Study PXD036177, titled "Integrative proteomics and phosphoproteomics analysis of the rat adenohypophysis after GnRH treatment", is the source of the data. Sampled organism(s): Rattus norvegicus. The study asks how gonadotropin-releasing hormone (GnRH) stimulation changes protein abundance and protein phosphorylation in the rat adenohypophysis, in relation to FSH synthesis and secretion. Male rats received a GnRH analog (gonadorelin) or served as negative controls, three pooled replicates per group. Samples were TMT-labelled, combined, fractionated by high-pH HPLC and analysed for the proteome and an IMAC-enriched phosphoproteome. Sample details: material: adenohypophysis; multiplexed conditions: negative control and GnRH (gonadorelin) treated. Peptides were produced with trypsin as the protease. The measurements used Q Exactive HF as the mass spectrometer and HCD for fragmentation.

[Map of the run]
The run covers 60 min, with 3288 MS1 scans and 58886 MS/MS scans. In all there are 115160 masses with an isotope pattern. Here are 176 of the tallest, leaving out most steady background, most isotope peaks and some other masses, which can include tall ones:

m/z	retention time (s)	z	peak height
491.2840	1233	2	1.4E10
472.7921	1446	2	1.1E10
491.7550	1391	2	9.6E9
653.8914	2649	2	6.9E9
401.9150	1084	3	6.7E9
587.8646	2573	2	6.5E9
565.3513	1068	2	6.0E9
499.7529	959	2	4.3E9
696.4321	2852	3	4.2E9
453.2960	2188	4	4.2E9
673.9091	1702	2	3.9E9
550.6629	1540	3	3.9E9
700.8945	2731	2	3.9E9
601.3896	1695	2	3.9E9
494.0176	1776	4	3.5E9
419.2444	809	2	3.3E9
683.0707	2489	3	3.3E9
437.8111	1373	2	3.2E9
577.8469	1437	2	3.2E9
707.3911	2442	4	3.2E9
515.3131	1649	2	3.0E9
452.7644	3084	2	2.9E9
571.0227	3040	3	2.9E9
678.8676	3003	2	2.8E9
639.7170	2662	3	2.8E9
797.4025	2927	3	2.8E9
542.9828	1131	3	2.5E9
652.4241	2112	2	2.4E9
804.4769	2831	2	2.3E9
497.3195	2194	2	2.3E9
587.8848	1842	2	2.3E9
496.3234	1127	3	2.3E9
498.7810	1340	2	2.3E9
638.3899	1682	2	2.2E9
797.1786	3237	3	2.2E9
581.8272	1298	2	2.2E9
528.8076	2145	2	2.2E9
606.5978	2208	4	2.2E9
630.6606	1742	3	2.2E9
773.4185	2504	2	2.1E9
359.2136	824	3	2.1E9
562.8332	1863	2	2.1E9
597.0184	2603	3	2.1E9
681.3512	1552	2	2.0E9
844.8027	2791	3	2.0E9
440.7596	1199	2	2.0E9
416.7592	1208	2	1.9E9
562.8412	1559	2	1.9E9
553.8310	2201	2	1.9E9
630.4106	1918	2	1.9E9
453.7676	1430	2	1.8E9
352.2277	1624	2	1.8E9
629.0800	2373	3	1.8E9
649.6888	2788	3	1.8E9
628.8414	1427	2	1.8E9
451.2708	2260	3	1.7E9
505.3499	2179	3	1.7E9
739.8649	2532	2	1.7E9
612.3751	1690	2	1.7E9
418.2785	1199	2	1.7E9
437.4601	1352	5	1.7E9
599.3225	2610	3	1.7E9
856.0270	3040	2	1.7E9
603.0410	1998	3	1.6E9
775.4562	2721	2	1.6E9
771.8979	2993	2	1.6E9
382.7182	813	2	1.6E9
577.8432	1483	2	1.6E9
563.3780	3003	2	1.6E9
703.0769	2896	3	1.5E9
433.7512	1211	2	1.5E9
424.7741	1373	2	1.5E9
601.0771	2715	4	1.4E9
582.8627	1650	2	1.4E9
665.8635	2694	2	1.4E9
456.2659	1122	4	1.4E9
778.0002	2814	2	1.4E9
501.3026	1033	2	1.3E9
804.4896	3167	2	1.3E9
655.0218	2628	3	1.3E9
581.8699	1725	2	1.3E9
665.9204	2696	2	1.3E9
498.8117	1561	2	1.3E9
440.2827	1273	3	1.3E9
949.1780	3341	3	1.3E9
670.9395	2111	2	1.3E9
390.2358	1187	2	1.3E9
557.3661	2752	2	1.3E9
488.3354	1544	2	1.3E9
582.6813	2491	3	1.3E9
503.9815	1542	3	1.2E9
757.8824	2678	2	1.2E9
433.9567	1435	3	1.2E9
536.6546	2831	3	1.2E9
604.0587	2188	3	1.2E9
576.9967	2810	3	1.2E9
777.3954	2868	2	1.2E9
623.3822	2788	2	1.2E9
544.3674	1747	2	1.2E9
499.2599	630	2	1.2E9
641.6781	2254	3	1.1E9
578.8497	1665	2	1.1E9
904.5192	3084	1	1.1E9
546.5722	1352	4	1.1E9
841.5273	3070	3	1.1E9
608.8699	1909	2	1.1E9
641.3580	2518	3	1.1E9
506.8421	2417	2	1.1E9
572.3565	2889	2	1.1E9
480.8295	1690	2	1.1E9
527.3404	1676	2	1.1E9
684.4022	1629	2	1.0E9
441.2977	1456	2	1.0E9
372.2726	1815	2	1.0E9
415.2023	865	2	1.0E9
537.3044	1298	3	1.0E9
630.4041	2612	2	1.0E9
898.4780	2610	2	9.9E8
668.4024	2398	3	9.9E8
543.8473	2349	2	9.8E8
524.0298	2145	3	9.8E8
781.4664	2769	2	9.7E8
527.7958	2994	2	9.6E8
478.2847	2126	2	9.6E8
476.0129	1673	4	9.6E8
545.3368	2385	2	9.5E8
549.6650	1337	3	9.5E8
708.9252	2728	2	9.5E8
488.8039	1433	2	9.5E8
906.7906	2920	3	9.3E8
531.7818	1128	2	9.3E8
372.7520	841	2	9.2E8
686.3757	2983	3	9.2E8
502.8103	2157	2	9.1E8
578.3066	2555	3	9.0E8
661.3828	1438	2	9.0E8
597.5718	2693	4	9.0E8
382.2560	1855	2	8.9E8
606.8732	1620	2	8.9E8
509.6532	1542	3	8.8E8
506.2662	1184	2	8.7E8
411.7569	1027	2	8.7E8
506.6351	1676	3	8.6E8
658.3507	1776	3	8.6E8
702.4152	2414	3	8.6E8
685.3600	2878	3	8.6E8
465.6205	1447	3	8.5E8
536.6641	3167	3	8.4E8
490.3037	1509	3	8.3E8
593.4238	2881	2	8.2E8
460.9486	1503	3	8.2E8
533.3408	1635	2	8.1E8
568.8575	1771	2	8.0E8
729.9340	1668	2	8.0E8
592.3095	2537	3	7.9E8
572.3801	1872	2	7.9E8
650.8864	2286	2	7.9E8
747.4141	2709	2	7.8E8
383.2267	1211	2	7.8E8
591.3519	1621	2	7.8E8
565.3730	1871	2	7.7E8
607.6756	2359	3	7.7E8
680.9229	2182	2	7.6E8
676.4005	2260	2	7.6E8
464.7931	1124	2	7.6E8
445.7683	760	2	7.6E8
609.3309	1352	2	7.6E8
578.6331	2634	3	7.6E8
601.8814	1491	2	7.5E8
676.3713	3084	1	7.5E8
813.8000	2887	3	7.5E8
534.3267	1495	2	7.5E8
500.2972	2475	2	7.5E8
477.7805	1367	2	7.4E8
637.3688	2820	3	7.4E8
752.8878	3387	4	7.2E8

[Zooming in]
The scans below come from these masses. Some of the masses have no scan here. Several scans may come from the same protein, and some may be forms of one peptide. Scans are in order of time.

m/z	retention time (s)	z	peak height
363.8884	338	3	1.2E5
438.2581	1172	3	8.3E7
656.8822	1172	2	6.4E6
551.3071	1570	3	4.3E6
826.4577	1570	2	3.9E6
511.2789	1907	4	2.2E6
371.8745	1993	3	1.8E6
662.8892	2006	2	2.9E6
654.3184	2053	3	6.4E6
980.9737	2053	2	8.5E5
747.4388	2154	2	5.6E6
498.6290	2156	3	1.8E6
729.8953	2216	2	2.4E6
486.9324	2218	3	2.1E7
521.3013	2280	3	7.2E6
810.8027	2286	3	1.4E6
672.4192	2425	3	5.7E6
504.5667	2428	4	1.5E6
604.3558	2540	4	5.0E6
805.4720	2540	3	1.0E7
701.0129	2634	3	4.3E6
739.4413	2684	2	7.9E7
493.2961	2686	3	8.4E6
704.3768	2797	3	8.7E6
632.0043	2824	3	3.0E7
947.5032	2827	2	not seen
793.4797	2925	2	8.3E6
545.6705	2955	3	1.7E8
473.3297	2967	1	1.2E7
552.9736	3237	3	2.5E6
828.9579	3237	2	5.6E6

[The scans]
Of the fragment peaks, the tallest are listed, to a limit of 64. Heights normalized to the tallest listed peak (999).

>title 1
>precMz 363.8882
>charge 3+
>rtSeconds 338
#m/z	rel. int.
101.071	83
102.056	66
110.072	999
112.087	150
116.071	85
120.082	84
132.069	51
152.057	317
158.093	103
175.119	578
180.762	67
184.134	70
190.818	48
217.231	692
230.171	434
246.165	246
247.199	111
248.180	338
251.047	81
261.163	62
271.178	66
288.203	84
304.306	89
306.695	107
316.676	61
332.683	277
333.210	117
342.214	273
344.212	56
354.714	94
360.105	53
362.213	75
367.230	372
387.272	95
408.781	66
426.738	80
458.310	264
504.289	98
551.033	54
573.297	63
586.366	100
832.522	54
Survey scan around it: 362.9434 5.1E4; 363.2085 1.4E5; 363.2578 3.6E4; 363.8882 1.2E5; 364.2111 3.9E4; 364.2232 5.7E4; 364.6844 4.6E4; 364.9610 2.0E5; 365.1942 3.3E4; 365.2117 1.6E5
Marked peaks: 175.119 [y1 +R], 288.203 [y2 +L], 387.272 [y3 +V], 458.310 [y4 +A], 586.366 [y5 +Q], 362.213 [y6(2+) +H], 367.230 [b1 +(+229.16)-H], 504.289 [b2 +H], 316.676 [b3(2+) +Q], 158.093 [y1-NH3], 271.178 [y2-NH3], 101.071 [imm. Q], 110.072 [imm. H], 112.087 [imm. R-NH3], 230.171 [cleaved tag]
Likeliest peptide: (+229.16)-HHQAVLR (prob. 99%)

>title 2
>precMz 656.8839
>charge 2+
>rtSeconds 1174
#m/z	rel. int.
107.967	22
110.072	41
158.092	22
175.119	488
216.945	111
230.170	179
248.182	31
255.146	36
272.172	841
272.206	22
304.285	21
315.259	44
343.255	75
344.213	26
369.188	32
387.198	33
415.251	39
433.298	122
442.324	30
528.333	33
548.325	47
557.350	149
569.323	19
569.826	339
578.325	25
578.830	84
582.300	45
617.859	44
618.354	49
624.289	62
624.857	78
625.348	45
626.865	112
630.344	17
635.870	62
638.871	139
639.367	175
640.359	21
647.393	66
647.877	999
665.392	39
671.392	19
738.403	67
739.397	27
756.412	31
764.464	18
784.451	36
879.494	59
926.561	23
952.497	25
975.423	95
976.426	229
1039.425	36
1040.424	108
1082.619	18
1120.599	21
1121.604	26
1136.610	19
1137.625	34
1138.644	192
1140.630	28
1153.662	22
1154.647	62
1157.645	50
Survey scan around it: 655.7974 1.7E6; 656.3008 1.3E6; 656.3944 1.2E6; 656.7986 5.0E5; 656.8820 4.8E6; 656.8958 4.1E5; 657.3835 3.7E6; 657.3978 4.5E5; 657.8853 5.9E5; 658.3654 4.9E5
Marked peaks: 175.119 [y1 +R], 387.198 [y3 +PD], 756.412 [y6 +NVR], 343.255 [b1 +(+229.16)-I], 442.324 [b2 +V], 557.350 [b3 +D], 671.392 [b4 +N], 926.561 [b6 +VR], 1138.644 [b8 +PD], 569.826 [b8(2+)], 158.092 [y1-NH3], 369.188 [y3-H2O], 625.348 [y5-NH3], 738.403 [y6-H2O], 952.497 [y8-H2O], 315.259 [a1], 647.877 [precursor-H2O(2+)], 230.170 [cleaved tag]
Likeliest peptide: (+229.16)-IVDNVRPDR (prob. 99%)

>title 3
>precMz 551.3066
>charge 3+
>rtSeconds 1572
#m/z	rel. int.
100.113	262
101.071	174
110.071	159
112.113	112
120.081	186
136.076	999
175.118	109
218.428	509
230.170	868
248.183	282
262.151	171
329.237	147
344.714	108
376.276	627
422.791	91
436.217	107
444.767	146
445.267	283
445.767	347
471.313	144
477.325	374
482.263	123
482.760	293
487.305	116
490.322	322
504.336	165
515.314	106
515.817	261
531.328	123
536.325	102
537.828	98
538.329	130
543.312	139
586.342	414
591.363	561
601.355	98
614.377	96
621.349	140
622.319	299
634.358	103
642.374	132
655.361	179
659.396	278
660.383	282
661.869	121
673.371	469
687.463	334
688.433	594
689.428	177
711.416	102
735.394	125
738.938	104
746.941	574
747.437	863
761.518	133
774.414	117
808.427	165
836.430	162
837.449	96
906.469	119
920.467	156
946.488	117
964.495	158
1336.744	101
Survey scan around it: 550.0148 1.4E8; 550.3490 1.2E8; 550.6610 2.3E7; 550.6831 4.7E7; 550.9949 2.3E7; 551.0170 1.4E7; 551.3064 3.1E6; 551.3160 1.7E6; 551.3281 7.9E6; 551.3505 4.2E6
Marked peaks: 376.276 [y1 +K(+229.16)], 490.322 [y2 +N], 591.363 [y3 +T], 344.714 [y4(2+) +P], 471.313 [b2 +(+229.16)-LQ], 586.342 [b3 +N(+0.98)], 673.371 [b4 +S], 836.430 [b5 +Y], 964.495 [b6 +Q], 655.361 [b4-H2O], 946.488 [b6-H2O], 101.071 [imm. Q], 136.076 [imm. Y], 230.170 [cleaved tag]
Likeliest peptide: (+229.16)-LQN(+0.98)SYQPTNK(+229.16) (prob. 99%)

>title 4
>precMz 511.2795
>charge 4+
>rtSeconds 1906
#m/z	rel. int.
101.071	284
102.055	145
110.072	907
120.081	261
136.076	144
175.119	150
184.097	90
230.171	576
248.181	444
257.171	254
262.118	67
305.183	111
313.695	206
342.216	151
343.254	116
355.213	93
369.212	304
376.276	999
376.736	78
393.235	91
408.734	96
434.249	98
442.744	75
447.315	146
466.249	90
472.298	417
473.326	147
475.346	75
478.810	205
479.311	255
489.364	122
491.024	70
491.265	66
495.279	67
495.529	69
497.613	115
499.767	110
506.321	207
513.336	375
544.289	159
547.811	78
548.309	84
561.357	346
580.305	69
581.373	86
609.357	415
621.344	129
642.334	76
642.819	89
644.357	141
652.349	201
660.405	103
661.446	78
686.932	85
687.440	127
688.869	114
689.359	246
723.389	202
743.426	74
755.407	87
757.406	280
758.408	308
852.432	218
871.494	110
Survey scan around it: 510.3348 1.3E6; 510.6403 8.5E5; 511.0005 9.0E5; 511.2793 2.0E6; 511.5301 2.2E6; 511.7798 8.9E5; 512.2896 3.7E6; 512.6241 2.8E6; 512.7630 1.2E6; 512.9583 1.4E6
Marked peaks: 376.276 [y1 +K(+229.16)], 513.336 [y2 +H], 257.171 [y2(2+)], 408.734 [y5(2+) +GM(+15.99)V], 466.249 [y6(2+) +D], 343.254 [b1 +(+229.16)-L], 472.298 [b2 +E], 609.357 [b3 +H], 305.183 [b3(2+)], 369.212 [b4(2+) +Q], 442.744 [b5(2+) +F], 499.767 [b6(2+) +N], 642.334 [b9(2+) +IDG], 376.736 [y5-CH4SO(2+)], 434.249 [y6-CH4SO(2+)], 495.279 [precursor-CH4SO(4+)], 101.071 [imm. Q], 102.055 [imm. E], 110.072 [imm. H], 120.081 [imm. F], 230.171 [cleaved tag], 495.529 [precursor-CH4SO(4+) iso1]
Likeliest peptide: (+229.16)-LEHQFNIDGM(+15.99)VHK(+229.16) (prob. 99%)

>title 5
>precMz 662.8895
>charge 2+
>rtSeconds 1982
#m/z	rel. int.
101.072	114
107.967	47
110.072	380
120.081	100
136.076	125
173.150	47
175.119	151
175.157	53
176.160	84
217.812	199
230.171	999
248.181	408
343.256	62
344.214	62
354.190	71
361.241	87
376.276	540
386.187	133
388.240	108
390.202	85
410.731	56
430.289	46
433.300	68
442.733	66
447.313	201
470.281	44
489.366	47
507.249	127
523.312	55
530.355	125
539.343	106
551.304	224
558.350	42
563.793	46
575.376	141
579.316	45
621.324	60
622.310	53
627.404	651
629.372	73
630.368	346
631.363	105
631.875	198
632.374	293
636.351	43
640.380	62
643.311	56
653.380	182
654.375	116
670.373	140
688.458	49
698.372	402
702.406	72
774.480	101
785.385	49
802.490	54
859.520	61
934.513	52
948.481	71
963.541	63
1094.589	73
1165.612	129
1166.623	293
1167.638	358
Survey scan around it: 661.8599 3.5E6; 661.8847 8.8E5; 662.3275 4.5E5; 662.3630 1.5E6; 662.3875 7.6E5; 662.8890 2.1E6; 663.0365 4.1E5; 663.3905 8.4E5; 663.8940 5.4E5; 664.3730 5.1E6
Marked peaks: 376.276 [y1 +K(+229.16)], 433.300 [y2 +G], 530.355 [y3 +P], 627.404 [y4 +P], 774.480 [y5 +F], 388.240 [b2 +(+229.16)-GT], 551.304 [b3 +Y], 698.372 [b4 +F], 523.312 [a3], 670.373 [a4], 654.375 [precursor-NH3(2+)], 120.081 [imm. F], 136.076 [imm. Y], 230.171 [cleaved tag]
Likeliest peptide: (+229.16)-GTYFPPGK(+229.16) (prob. 99%)

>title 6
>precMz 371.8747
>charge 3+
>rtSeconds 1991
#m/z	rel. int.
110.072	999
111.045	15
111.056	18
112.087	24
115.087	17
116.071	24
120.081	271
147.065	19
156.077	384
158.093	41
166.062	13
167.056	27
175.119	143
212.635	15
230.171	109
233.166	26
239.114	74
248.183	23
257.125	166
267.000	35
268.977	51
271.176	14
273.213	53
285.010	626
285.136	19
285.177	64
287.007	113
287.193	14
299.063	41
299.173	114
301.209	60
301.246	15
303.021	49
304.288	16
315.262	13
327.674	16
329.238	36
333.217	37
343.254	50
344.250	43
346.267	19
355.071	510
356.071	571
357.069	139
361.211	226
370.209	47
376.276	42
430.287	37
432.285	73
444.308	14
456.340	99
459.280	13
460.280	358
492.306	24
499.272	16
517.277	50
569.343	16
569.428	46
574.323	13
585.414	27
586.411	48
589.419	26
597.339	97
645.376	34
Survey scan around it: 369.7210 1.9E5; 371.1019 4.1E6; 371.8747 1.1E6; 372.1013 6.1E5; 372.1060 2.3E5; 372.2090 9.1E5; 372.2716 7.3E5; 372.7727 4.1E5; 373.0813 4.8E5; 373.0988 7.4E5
Marked peaks: 156.077 [y1 +H], 257.125 [y2 +T], 370.209 [y3 +L], 517.277 [y4 +F], 327.674 [y5(2+) +H], 361.211 [b1 +(+229.16)-M], 460.280 [b2 +V], 597.339 [b3 +H], 299.173 [b3(2+)], 239.114 [y2-H2O], 499.272 [y4-H2O], 333.217 [a1], 432.285 [a2], 569.343 [a3], 285.136 [internal HF], 110.072 [imm. H], 120.081 [imm. F], 230.171 [cleaved tag]
Likeliest peptide: (+229.16)-MVHFLTH (prob. 99%)

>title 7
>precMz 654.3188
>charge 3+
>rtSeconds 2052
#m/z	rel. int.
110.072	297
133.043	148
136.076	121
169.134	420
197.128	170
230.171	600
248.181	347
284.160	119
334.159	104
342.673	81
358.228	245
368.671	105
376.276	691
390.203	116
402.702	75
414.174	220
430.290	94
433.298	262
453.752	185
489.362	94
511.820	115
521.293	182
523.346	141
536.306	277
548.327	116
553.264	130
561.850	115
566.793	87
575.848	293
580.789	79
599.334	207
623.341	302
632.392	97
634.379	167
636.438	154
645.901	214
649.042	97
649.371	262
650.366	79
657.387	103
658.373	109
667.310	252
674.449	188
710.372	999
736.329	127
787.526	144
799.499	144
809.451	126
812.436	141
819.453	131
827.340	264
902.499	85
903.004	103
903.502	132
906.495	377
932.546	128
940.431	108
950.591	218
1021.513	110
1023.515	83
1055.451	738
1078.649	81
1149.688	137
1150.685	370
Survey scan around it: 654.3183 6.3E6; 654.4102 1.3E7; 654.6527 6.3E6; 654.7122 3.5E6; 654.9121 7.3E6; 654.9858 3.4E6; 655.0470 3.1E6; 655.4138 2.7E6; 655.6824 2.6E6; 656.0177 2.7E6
Marked peaks: 376.276 [y1 +K(+229.16)], 536.306 [y2 +C(+57.02)], 623.341 [y3 +S], 710.372 [y4 +S], 906.495 [y6 +PV], 453.752 [y6(2+)], 1021.513 [y7 +D], 390.203 [b1 +(+229.16)-C(+57.02)], 553.264 [b2 +Y], 667.310 [b3 +N], 827.340 [b4 +C(+57.02)], 940.431 [b5 +L], 1055.451 [b6 +D], 284.160 [internal PVS], 133.043 [imm. C(cam)], 136.076 [imm. Y], 230.171 [cleaved tag]
Likeliest peptide: (+229.16)-C(+57.02)YNC(+57.02)LDPVSSC(+57.02)K(+229.16) (prob. 99%)

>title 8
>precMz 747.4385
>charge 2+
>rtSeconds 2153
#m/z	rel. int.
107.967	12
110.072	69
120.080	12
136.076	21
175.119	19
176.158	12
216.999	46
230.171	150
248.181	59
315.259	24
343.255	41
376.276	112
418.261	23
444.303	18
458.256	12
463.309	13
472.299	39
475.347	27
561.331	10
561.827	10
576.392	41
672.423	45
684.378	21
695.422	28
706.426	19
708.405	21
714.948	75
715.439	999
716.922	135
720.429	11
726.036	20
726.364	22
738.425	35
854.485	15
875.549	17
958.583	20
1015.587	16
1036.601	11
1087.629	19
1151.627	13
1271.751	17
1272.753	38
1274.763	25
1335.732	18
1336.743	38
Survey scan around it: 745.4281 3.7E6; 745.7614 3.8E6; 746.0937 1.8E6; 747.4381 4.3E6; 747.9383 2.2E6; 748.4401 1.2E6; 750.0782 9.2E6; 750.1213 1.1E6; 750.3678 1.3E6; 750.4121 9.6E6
Marked peaks: 376.276 [y1 +K(+229.16)], 475.347 [y2 +V], 576.392 [y3 +T], 875.549 [y6 +EGI], 1151.627 [y8 +EM(+15.99)], 343.255 [b1 +(+229.16)-L], 472.299 [b2 +E], 958.583 [y7-CH4SO], 1087.629 [y8-CH4SO], 684.378 [b4-CH4SO], 854.485 [b6-CH4SO], 315.259 [a1], 444.303 [a2], 715.439 [precursor-CH4SO(2+)], 738.425 [precursor-H2O(2+)], 230.171 [cleaved tag]
Likeliest peptide: (+229.16)-LEM(+15.99)EGITVK(+229.16) (prob. 90%)

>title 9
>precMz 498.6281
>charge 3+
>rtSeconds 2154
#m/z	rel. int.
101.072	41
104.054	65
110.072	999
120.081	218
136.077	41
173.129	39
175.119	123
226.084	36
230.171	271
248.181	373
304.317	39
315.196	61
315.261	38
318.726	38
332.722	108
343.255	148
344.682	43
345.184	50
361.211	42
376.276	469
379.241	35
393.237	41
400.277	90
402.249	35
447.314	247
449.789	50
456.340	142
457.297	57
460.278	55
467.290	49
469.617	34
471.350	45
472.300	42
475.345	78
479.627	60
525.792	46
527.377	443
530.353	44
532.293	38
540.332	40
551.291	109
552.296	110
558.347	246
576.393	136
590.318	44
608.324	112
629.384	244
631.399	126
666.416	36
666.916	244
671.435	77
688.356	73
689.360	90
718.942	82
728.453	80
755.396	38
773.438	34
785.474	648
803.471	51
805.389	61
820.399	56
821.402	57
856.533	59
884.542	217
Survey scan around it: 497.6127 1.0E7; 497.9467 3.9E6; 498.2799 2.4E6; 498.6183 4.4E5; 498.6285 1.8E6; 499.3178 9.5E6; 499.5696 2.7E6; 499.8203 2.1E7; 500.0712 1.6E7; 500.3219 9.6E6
Same neutral mass as scan 8, at another charge and at about the same time. Shared peaks include that scan's b1, b2, y1, y2 and y3.
Marked peaks: 376.276 [y1 +K(+229.16)], 475.345 [y2 +V], 576.393 [y3 +T], 343.255 [b1 +(+229.16)-L], 472.300 [b2 +E], 315.261 [a1], 104.054 [imm. M], 230.171 [cleaved tag]
Likeliest peptide: (+229.16)-LEM(+15.99)EGITVK(+229.16) (prob. 90%)

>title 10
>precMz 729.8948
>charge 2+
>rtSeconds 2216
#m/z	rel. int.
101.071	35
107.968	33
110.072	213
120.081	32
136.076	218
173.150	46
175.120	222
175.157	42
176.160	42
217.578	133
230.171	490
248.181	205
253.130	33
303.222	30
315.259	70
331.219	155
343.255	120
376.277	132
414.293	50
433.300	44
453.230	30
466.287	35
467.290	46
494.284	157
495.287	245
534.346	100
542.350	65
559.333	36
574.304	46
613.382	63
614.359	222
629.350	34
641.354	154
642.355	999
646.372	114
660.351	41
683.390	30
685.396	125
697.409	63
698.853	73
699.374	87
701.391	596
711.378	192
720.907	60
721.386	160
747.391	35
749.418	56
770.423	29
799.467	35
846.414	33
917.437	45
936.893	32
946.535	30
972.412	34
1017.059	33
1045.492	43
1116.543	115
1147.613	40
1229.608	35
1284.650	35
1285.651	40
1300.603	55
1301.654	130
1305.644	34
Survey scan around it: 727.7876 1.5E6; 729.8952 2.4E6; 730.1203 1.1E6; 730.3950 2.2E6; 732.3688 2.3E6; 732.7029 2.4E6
Marked peaks: 175.120 [y1 +R], 917.437 [y7], 1045.492 [y8 +Q], 1116.543 [y9 +A], 343.255 [b1 +(+229.16)-L], 414.293 [b2 +A], 542.350 [b3 +Q], 613.382 [b4 +A], 799.467 [b5 +W], 946.535 [b6 +F], 1147.613 [b8 +NS], 315.259 [a1], 721.386 [precursor-NH3(2+)], 101.071 [imm. Q], 110.072 [imm. H], 120.081 [imm. F], 230.171 [cleaved tag]
Likeliest peptide: (+229.16)-LAQAWFNSHR (prob. 99%)

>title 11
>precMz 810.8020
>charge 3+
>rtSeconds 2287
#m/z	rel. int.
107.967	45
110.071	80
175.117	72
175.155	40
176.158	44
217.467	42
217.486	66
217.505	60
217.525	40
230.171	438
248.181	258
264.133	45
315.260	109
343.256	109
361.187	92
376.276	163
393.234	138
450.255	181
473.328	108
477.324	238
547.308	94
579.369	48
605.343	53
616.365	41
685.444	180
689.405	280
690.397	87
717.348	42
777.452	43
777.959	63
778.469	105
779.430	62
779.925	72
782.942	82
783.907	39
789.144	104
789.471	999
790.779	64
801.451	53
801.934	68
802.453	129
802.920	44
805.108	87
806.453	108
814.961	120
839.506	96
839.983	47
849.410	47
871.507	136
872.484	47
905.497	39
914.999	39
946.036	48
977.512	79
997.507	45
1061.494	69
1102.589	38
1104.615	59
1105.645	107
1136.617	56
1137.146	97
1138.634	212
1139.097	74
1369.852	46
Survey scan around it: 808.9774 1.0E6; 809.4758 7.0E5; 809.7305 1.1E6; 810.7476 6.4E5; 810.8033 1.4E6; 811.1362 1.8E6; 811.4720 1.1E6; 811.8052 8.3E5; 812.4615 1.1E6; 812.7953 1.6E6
Marked peaks: 376.276 [y1 +K(+229.16)], 477.324 [y2 +T], 689.405 [y4 +PD], 685.444 [y8(2+)], 343.256 [b1 +(+229.16)-I], 814.961 [b10(2+)], 871.507 [b11(2+) +L], 393.234 [y5-NH3(2+)], 806.453 [b10-NH3(2+)], 315.260 [a1], 789.471 [precursor-CH4SO(3+)], 230.171 [cleaved tag]
Likeliest peptide: (+229.16)-IM(+15.99)QEEGQPLK(+229.16)LPDTK(+229.16) (prob. 90%)

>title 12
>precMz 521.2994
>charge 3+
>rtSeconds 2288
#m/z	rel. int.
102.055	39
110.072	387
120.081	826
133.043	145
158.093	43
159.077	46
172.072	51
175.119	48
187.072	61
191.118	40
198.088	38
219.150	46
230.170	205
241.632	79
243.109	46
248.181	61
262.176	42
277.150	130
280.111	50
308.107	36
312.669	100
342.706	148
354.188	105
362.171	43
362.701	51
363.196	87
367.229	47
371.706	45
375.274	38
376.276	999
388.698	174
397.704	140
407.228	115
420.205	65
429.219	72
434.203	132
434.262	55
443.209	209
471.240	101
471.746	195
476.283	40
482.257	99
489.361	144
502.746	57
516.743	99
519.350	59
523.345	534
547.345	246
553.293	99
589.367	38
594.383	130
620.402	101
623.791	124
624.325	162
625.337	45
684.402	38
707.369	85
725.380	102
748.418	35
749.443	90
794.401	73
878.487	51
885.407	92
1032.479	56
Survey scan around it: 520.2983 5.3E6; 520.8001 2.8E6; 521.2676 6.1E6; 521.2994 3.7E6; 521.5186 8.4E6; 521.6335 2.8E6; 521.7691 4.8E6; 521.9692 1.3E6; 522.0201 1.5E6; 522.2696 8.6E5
Marked peaks: 376.276 [y1 +K(+229.16)], 489.361 [y2 +L], 620.402 [y3 +M], 749.443 [y4 +E], 878.487 [y5 +E], 434.262 [b2 +(+229.16)-FG], 547.345 [b3 +I], 684.402 [b4 +H], 342.706 [b4(2+)], 407.228 [b5(2+) +E], 471.746 [b6(2+) +E], 519.350 [a3], 102.055 [imm. E], 110.072 [imm. H], 120.081 [imm. F], 230.170 [cleaved tag]
Likeliest peptide: (+229.16)-FGIHEEMLK(+229.16) (prob. 99%)

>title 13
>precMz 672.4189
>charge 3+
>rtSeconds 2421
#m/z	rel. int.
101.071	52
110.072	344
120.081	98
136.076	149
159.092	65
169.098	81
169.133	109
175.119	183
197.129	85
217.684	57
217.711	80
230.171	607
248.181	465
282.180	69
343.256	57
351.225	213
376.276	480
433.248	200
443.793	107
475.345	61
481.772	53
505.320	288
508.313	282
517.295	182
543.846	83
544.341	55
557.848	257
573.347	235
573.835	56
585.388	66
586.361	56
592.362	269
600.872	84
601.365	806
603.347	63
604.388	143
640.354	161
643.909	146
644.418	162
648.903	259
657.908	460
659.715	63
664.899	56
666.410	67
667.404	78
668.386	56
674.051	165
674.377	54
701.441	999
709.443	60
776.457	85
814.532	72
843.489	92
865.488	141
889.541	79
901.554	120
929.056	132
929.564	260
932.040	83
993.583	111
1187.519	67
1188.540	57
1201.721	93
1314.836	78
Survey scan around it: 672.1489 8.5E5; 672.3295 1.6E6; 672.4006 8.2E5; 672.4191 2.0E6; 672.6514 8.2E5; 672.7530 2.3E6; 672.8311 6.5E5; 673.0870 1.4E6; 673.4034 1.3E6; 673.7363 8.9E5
Marked peaks: 376.276 [y1 +K(+229.16)], 505.320 [y2 +E], 604.388 [y3 +V], 701.441 [y4 +P], 351.225 [y4(2+)], 814.532 [y5 +L], 901.554 [y6 +S], 443.793 [b4(2+)], 508.313 [b5(2+) +E], 557.848 [b6(2+) +V], 1201.721 [b7 +S], 601.365 [b7(2+)], 657.908 [b8(2+) +L], 592.362 [b7-H2O(2+)], 648.903 [b8-H2O(2+)], 666.410 [precursor-H2O(3+)], 169.133 [internal PV-CO], 197.129 [internal PV], 230.171 [cleaved tag]
Likeliest peptide: (+229.16)-GK(+229.16)IEEVSLPVEK(+229.16) (prob. 99%)

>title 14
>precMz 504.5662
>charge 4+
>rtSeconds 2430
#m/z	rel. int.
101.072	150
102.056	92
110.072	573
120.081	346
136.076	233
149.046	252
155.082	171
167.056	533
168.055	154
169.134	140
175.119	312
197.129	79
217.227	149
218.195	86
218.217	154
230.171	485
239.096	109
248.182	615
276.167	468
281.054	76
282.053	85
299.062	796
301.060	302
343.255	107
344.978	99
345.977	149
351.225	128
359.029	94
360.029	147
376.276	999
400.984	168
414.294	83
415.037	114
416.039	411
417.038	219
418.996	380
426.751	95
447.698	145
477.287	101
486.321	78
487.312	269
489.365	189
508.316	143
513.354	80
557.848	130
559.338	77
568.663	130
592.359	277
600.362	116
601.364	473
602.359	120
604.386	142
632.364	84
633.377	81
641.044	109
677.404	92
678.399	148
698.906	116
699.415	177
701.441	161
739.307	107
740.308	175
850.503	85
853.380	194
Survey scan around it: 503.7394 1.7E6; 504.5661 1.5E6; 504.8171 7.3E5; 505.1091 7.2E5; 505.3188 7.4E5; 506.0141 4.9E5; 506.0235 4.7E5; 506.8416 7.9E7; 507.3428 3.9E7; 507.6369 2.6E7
The same neutral mass as scan 13, in a different charge state and at about the same time. Shared peaks include scan 13's b5(2+), b6(2+), b7(2+), y1, y3, y4 and y4(2+).
Marked peaks: 376.276 [y1 +K(+229.16)], 604.386 [y3 +VE], 701.441 [y4 +P], 351.225 [y4(2+)], 508.316 [b5(2+)], 557.848 [b6(2+) +V], 601.364 [b7(2+) +S], 487.312 [y2-H2O], 592.359 [b7-H2O(2+)], 102.056 [imm. E], 230.171 [cleaved tag]
Likeliest peptide: (+229.16)-GK(+229.16)IEEVSLPVEK(+229.16) (prob. 99%)

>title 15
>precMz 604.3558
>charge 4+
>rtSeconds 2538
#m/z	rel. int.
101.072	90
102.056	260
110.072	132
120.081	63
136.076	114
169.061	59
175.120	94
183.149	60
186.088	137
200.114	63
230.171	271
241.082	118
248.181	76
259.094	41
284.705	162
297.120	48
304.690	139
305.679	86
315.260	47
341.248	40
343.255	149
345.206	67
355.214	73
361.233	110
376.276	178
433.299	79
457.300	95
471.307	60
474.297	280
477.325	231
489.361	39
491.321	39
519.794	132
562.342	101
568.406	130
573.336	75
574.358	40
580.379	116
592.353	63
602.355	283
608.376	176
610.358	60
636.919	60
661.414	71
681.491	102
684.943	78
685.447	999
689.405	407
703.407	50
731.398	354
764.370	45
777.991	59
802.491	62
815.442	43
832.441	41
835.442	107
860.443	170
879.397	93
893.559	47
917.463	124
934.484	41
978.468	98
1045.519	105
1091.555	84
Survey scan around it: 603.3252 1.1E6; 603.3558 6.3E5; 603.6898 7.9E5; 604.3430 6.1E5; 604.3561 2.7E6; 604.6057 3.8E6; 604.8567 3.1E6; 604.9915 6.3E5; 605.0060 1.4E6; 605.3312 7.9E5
Relative to scan 11, this peptide measures about 15.99 Da lighter. The peaks in common include scan 11's b1, y1, y2, y4 and y8(2+).
Marked peaks: 376.276 [y1 +K(+229.16)], 477.325 [y2 +T], 592.353 [y3 +D], 689.405 [y4 +P], 345.206 [y4(2+)], 802.491 [y5 +L], 580.379 [y6(2+) +K(+229.16)], 636.919 [y7(2+) +L], 685.447 [y8(2+) +P], 457.300 [y8(3+)], 777.991 [y10(2+) +GQ], 343.255 [b1 +(+229.16)-I], 474.297 [b2 +M], 602.355 [b3 +Q], 731.398 [b4 +E], 860.443 [b5 +E], 917.463 [b6 +G], 1045.519 [b7 +Q], 315.260 [a1], 574.358 [a3], 703.407 [a4], 832.441 [a5], 186.088 [internal GQ], 241.082 [internal EE-H2O], 259.094 [internal EE], 568.406 [internal PLK(+229.16)], 681.491 [internal PLK(+229.16)L], 101.072 [imm. Q], 102.056 [imm. E], 230.171 [cleaved tag]
Likeliest peptide: (+229.16)-IMQEEGQPLK(+229.16)LPDTK(+229.16) (prob. 99%)

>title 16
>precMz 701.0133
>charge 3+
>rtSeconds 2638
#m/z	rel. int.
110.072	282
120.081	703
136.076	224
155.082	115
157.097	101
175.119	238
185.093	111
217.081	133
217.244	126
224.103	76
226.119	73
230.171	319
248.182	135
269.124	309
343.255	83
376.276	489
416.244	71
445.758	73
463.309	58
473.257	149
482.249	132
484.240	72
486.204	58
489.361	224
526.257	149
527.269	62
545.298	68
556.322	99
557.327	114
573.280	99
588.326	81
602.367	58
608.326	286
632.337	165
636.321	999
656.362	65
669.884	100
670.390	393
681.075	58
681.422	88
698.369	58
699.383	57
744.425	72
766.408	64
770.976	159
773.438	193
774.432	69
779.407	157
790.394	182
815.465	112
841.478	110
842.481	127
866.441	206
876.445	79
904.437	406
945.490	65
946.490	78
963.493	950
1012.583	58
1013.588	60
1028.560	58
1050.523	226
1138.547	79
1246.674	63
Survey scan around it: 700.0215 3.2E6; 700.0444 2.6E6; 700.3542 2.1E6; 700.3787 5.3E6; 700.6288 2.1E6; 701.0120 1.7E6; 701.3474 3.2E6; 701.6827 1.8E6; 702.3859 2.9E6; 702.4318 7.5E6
Marked peaks: 175.119 [y1 +R], 632.337 [y5], 779.407 [y6 +F], 866.441 [y7 +S], 963.493 [y8 +P], 482.249 [y8(2+)], 1050.523 [y9 +S], 473.257 [b3 +(+229.16)-AN(+0.98)G], 636.321 [b4 +Y], 790.394 [b6 +PG], 904.437 [b7 +N], 1138.547 [b9 +FS], 945.490 [y8-H2O], 608.326 [a4], 876.445 [a7], 155.082 [internal PG], 157.097 [internal SP-CO], 185.093 [internal SP], 217.081 [internal SE], 269.124 [internal PGN], 120.081 [imm. F], 136.076 [imm. Y], 230.171 [cleaved tag]
Likeliest peptide: (+229.16)-AN(+0.98)GYPGNFSPSFSELQR (prob. 95%)

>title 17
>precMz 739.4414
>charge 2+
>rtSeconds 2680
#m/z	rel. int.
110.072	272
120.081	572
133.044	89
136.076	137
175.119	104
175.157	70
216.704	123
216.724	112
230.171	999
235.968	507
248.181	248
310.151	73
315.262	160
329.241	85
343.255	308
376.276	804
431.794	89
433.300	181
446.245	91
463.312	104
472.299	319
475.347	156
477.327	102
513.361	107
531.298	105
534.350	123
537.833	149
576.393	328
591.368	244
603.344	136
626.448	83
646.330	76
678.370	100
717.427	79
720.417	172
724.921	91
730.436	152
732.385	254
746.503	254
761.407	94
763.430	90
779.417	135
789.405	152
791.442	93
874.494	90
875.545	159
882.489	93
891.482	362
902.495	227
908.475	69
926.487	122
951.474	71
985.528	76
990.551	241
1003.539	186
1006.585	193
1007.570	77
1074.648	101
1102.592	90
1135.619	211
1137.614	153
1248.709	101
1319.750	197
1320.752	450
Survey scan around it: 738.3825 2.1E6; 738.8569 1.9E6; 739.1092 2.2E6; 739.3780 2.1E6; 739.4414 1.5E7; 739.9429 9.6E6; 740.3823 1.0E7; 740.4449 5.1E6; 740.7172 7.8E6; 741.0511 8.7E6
Relative to scan 8, this peptide measures about 15.99 Da lighter. The peaks in common include that scan's b1, b2, y1, y2, y3 and y6. Shifted by that mass: that scan's y8 to 1135.619.
Marked peaks: 376.276 [y1 +K(+229.16)], 475.347 [y2 +V], 576.393 [y3 +T], 746.503 [y5 +GI], 875.545 [y6 +E], 1006.585 [y7 +M], 1135.619 [y8 +E], 343.255 [b1 +(+229.16)-L], 472.299 [b2 +E], 603.344 [b3 +M], 732.385 [b4 +E], 789.405 [b5 +G], 902.495 [b6 +I], 1003.539 [b7 +T], 985.528 [b7-H2O], 315.262 [a1], 761.407 [a5], 874.494 [a6], 730.436 [precursor-H2O(2+)], 230.171 [cleaved tag]
Likeliest peptide: (+229.16)-LEMEGITVK(+229.16) (prob. 99%)

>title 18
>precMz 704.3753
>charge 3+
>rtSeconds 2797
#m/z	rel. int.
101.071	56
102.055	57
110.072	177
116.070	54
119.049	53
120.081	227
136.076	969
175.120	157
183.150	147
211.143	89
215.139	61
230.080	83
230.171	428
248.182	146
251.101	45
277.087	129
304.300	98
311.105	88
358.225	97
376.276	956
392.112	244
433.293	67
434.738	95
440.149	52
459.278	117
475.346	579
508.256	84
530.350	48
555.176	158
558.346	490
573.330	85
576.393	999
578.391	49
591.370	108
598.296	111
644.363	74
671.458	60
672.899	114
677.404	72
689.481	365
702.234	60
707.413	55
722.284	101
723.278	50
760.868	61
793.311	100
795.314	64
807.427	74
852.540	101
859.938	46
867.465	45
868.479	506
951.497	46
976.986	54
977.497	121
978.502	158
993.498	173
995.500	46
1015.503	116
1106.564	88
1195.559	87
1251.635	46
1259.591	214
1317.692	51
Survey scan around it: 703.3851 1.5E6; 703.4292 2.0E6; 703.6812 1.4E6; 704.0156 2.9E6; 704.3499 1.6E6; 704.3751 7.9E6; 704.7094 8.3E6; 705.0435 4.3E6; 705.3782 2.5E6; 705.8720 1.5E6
Marked peaks: 376.276 [y1 +K(+229.16)], 475.346 [y2 +V], 576.393 [y3 +T], 689.481 [y4 +L], 852.540 [y5 +Y], 459.278 [b2 +(+229.16)-QT], 558.346 [b3 +V], 868.479 [b5 +FY], 1259.591 [b8 +M(+15.99)ED], 530.350 [a3], 215.139 [internal LT], 277.087 [internal M(+15.99)E], 311.105 [internal YM(+15.99)], 392.112 [internal M(+15.99)ED], 440.149 [internal YM(+15.99)E], 555.176 [internal YM(+15.99)ED], 101.071 [imm. Q], 102.055 [imm. E], 120.081 [imm. F], 136.076 [imm. Y], 230.171 [cleaved tag]
Likeliest peptide: (+229.16)-QTVFYM(+15.99)EDYLTVK(+229.16) (prob. 99%)

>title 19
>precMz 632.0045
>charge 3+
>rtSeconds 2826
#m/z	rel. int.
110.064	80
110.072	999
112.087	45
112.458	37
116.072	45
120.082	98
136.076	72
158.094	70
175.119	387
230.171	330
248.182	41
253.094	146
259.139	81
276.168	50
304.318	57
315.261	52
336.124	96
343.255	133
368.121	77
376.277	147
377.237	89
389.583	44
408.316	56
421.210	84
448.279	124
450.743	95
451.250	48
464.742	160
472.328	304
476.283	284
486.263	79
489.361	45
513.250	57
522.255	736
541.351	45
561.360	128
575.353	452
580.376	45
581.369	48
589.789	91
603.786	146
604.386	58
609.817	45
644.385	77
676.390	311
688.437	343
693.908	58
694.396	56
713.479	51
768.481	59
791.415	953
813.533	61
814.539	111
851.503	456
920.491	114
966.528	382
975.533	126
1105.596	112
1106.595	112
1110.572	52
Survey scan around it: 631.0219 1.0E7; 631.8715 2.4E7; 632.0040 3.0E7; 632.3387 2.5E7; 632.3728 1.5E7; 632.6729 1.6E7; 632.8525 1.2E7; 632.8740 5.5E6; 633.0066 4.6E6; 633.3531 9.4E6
Marked peaks: 175.119 [y1 +R], 276.168 [y2 +T], 476.283 [y4 +SL], 575.353 [y5 +V], 688.437 [y6 +L], 851.503 [y7 +Y], 966.528 [y8 +D], 609.817 [y10(2+) +DH], 377.237 [b1 +(+229.16)-F], 448.279 [b2 +A], 561.360 [b3 +I], 676.390 [b4 +D], 791.415 [b5 +D], 464.742 [b6(2+) +H], 522.255 [b7(2+) +D], 603.786 [b8(2+) +Y], 158.094 [y1-NH3], 259.139 [y2-NH3], 513.250 [b7-H2O(2+)], 253.094 [internal DH], 368.121 [internal DDH], 110.072 [imm. H], 112.087 [imm. R-NH3], 120.082 [imm. F], 136.076 [imm. Y], 230.171 [cleaved tag]
Likeliest peptide: (+229.16)-FAIDDHDYLVSLTR (prob. 99%)

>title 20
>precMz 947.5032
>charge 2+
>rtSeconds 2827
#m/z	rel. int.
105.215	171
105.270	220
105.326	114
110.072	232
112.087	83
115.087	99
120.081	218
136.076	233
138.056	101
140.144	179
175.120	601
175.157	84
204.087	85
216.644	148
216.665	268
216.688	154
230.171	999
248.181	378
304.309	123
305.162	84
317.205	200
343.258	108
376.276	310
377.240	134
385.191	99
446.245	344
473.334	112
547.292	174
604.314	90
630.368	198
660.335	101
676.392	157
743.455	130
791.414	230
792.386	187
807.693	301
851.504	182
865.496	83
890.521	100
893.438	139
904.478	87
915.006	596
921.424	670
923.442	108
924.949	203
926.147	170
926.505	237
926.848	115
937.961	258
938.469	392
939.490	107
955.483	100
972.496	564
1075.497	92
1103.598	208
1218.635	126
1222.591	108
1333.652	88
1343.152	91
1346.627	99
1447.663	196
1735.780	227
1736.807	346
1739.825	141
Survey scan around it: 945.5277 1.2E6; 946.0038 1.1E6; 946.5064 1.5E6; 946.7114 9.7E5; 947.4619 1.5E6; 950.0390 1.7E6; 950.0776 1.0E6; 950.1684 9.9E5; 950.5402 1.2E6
Same neutral mass as scan 19, in a different charge state and at about the same time. Shared peaks include that scan's b1, b4, b5, y1 and y7.
Marked peaks: 175.120 [y1 +R], 851.504 [y7], 1103.598 [y9 +HD], 1218.635 [y10 +D], 1333.652 [y11 +D], 377.240 [b1 +(+229.16)-F], 676.392 [b4 +AID], 791.414 [b5 +D], 660.335 [b9(2+)], 110.072 [imm. H], 112.087 [imm. R-NH3], 120.081 [imm. F], 136.076 [imm. Y], 230.171 [cleaved tag]
Likeliest peptide: (+229.16)-FAIDDHDYLVSLTR (prob. 99%)

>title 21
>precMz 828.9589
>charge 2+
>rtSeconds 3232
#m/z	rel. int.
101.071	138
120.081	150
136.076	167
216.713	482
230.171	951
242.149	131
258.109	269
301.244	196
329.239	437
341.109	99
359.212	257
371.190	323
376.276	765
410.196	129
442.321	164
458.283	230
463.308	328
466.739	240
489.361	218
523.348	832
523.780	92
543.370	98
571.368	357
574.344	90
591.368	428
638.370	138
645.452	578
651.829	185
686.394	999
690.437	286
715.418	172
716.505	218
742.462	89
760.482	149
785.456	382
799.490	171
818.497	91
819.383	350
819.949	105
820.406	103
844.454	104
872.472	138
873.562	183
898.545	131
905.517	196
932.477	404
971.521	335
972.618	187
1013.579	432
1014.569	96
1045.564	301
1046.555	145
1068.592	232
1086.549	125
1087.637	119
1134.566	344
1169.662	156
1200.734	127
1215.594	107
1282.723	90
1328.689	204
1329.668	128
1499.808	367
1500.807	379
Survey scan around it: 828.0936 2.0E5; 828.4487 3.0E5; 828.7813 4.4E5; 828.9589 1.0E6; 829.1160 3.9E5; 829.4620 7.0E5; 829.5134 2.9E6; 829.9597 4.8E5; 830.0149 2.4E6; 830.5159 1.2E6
Marked peaks: 376.276 [y1 +K(+229.16)], 523.348 [y2 +F], 638.370 [y3 +D], 971.521 [y5 +WF], 1086.549 [y6 +D], 1215.594 [y7 +E], 1328.689 [y8 +L], 329.239 [b1 +(+229.16)-V], 442.321 [b2 +L], 571.368 [b3 +E], 686.394 [b4 +D], 872.472 [b5 +W], 1134.566 [b7 +FD], 301.244 [a1], 543.370 [a3], 819.949 [precursor-H2O(2+)], 120.081 [imm. F], 230.171 [cleaved tag]
Likeliest peptide: (+229.16)-VLEDWFDFK(+229.16) (prob. 99%)
Probable co-eluting peptide: (+229.16)-NM(+15.99)AEQIIQEIYSQVQSK(+229.16) [z=3] - 463.308 [y2], 591.368 [y3], 690.437 [y4], 818.497 [y5], 819.383 [b5], 932.477 [b6], 1045.564 [b7], 1068.592 [y7]

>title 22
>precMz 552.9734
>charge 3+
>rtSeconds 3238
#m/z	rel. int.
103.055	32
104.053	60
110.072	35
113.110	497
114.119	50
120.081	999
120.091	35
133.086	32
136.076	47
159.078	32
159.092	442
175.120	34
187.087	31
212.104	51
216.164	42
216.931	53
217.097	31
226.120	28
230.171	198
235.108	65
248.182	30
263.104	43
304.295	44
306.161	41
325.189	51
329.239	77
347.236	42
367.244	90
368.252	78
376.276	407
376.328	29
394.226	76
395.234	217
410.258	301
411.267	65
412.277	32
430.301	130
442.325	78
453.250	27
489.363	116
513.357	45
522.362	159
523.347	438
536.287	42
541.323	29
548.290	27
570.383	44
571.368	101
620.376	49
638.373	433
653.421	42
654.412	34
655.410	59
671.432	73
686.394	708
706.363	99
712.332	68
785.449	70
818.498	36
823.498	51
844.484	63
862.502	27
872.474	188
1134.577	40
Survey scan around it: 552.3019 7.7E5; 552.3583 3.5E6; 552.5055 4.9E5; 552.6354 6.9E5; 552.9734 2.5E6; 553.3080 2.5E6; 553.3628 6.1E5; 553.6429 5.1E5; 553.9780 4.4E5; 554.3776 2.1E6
Same neutral mass as scan 21, at another charge and at about the same time. Shared peaks include that scan's b2, b3, b4, b5, b7, y1, y2 and y3.
Marked peaks: 376.276 [y1 +K(+229.16)], 523.347 [y2 +F], 638.373 [y3 +D], 785.449 [y4 +F], 329.239 [b1 +(+229.16)-V], 442.325 [b2 +L], 571.368 [b3 +E], 686.394 [b4 +D], 872.474 [b5 +W], 1134.577 [b7 +FD], 844.484 [a5], 235.108 [internal FD-CO], 263.104 [internal FD], 120.081 [imm. F], 159.092 [imm. W], 230.171 [cleaved tag]
Likeliest peptide: (+229.16)-VLEDWFDFK(+229.16) (prob. 99%)

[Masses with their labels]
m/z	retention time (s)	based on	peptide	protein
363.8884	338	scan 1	(+229.16)-HHQAVLR	Oasl
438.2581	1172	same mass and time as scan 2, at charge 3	(+229.16)-IVDNVRPDR	Ddx46
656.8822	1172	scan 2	(+229.16)-IVDNVRPDR	Ddx46
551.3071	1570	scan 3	(+229.16)-LQN(+0.98)SYQPTNK(+229.16)	Ddx46
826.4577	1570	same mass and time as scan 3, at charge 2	(+229.16)-LQN(+0.98)SYQPTNK(+229.16)	Ddx46
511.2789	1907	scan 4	(+229.16)-LEHQFNIDGM(+15.99)VHK(+229.16)	Prmt3
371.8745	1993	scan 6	(+229.16)-MVHFLTH	Ccdc47
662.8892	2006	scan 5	(+229.16)-GTYFPPGK(+229.16)	Ddx46
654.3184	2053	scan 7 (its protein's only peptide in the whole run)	(+229.16)-C(+57.02)YNC(+57.02)LDPVSSC(+57.02)K(+229.16)	Cd59 (rests on one peptide)
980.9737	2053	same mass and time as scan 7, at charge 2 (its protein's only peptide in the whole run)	(+229.16)-C(+57.02)YNC(+57.02)LDPVSSC(+57.02)K(+229.16)	Cd59 (rests on one peptide)
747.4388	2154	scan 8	(+229.16)-LEM(+15.99)EGITVK(+229.16)	Ddx46
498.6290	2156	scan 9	(+229.16)-LEM(+15.99)EGITVK(+229.16)	Ddx46
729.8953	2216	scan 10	(+229.16)-LAQAWFNSHR	Ccdc47
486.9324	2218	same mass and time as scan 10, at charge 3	(+229.16)-LAQAWFNSHR	Ccdc47
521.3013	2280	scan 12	(+229.16)-FGIHEEMLK(+229.16)	Prmt1
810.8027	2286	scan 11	(+229.16)-IM(+15.99)QEEGQPLK(+229.16)LPDTK(+229.16)	Ccdc47
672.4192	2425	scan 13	(+229.16)-GK(+229.16)IEEVSLPVEK(+229.16)	Prmt3
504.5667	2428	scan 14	(+229.16)-GK(+229.16)IEEVSLPVEK(+229.16)	Prmt3
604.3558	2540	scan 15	(+229.16)-IMQEEGQPLK(+229.16)LPDTK(+229.16)	Ccdc47
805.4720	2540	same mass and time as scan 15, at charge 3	(+229.16)-IMQEEGQPLK(+229.16)LPDTK(+229.16)	Ccdc47
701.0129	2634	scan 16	(+229.16)-AN(+0.98)GYPGNFSPSFSELQR	Oasl
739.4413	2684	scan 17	(+229.16)-LEMEGITVK(+229.16)	Ddx46
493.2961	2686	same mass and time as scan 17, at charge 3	(+229.16)-LEMEGITVK(+229.16)	Ddx46
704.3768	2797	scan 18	(+229.16)-QTVFYM(+15.99)EDYLTVK(+229.16)	Prmt1
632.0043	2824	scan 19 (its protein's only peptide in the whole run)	(+229.16)-FAIDDHDYLVSLTR	Pip4k2c (rests on one peptide)
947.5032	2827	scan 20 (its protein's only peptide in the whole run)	(+229.16)-FAIDDHDYLVSLTR	Pip4k2c (rests on one peptide)
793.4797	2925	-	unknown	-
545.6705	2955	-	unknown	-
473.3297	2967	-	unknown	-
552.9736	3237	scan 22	(+229.16)-VLEDWFDFK(+229.16)	Oasl
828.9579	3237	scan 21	(+229.16)-VLEDWFDFK(+229.16)	Oasl

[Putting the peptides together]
- Scans 1, 16, 21 and 22: 3 peptides of 2'-5'-oligoadenylate synthase-like protein 1 (Oasl, G3V645). These scans cover residues 100-106, 177-193 and 479-487 of its 512 residues.
- Scans 2, 3, 5, 8, 9 and 17: 4 peptides of Probable ATP-dependent RNA helicase DDX46 (Ddx46, Q62780). These scans cover residues 355-363, 546-554, 971-978 and 1017-1026 of its 1032 residues.
- Scans 4, 13 and 14: 2 peptides of Protein arginine N-methyltransferase 3 (Prmt3, O70467). These scans cover residues 67-79 and 308-319 of its 528 residues.
- Scans 6, 10, 11 and 15: 3 peptides of PAT complex subunit CCDC47 (Ccdc47, Q5U2X6). These scans cover residues 163-172, 317-323 and 342-356 of its 483 residues.
- Scans 12 and 18: 2 peptides of Protein arginine N-methyltransferase 1 (Prmt1, Q63009). These scans cover residues 42-50 and 296-308 of its 353 residues.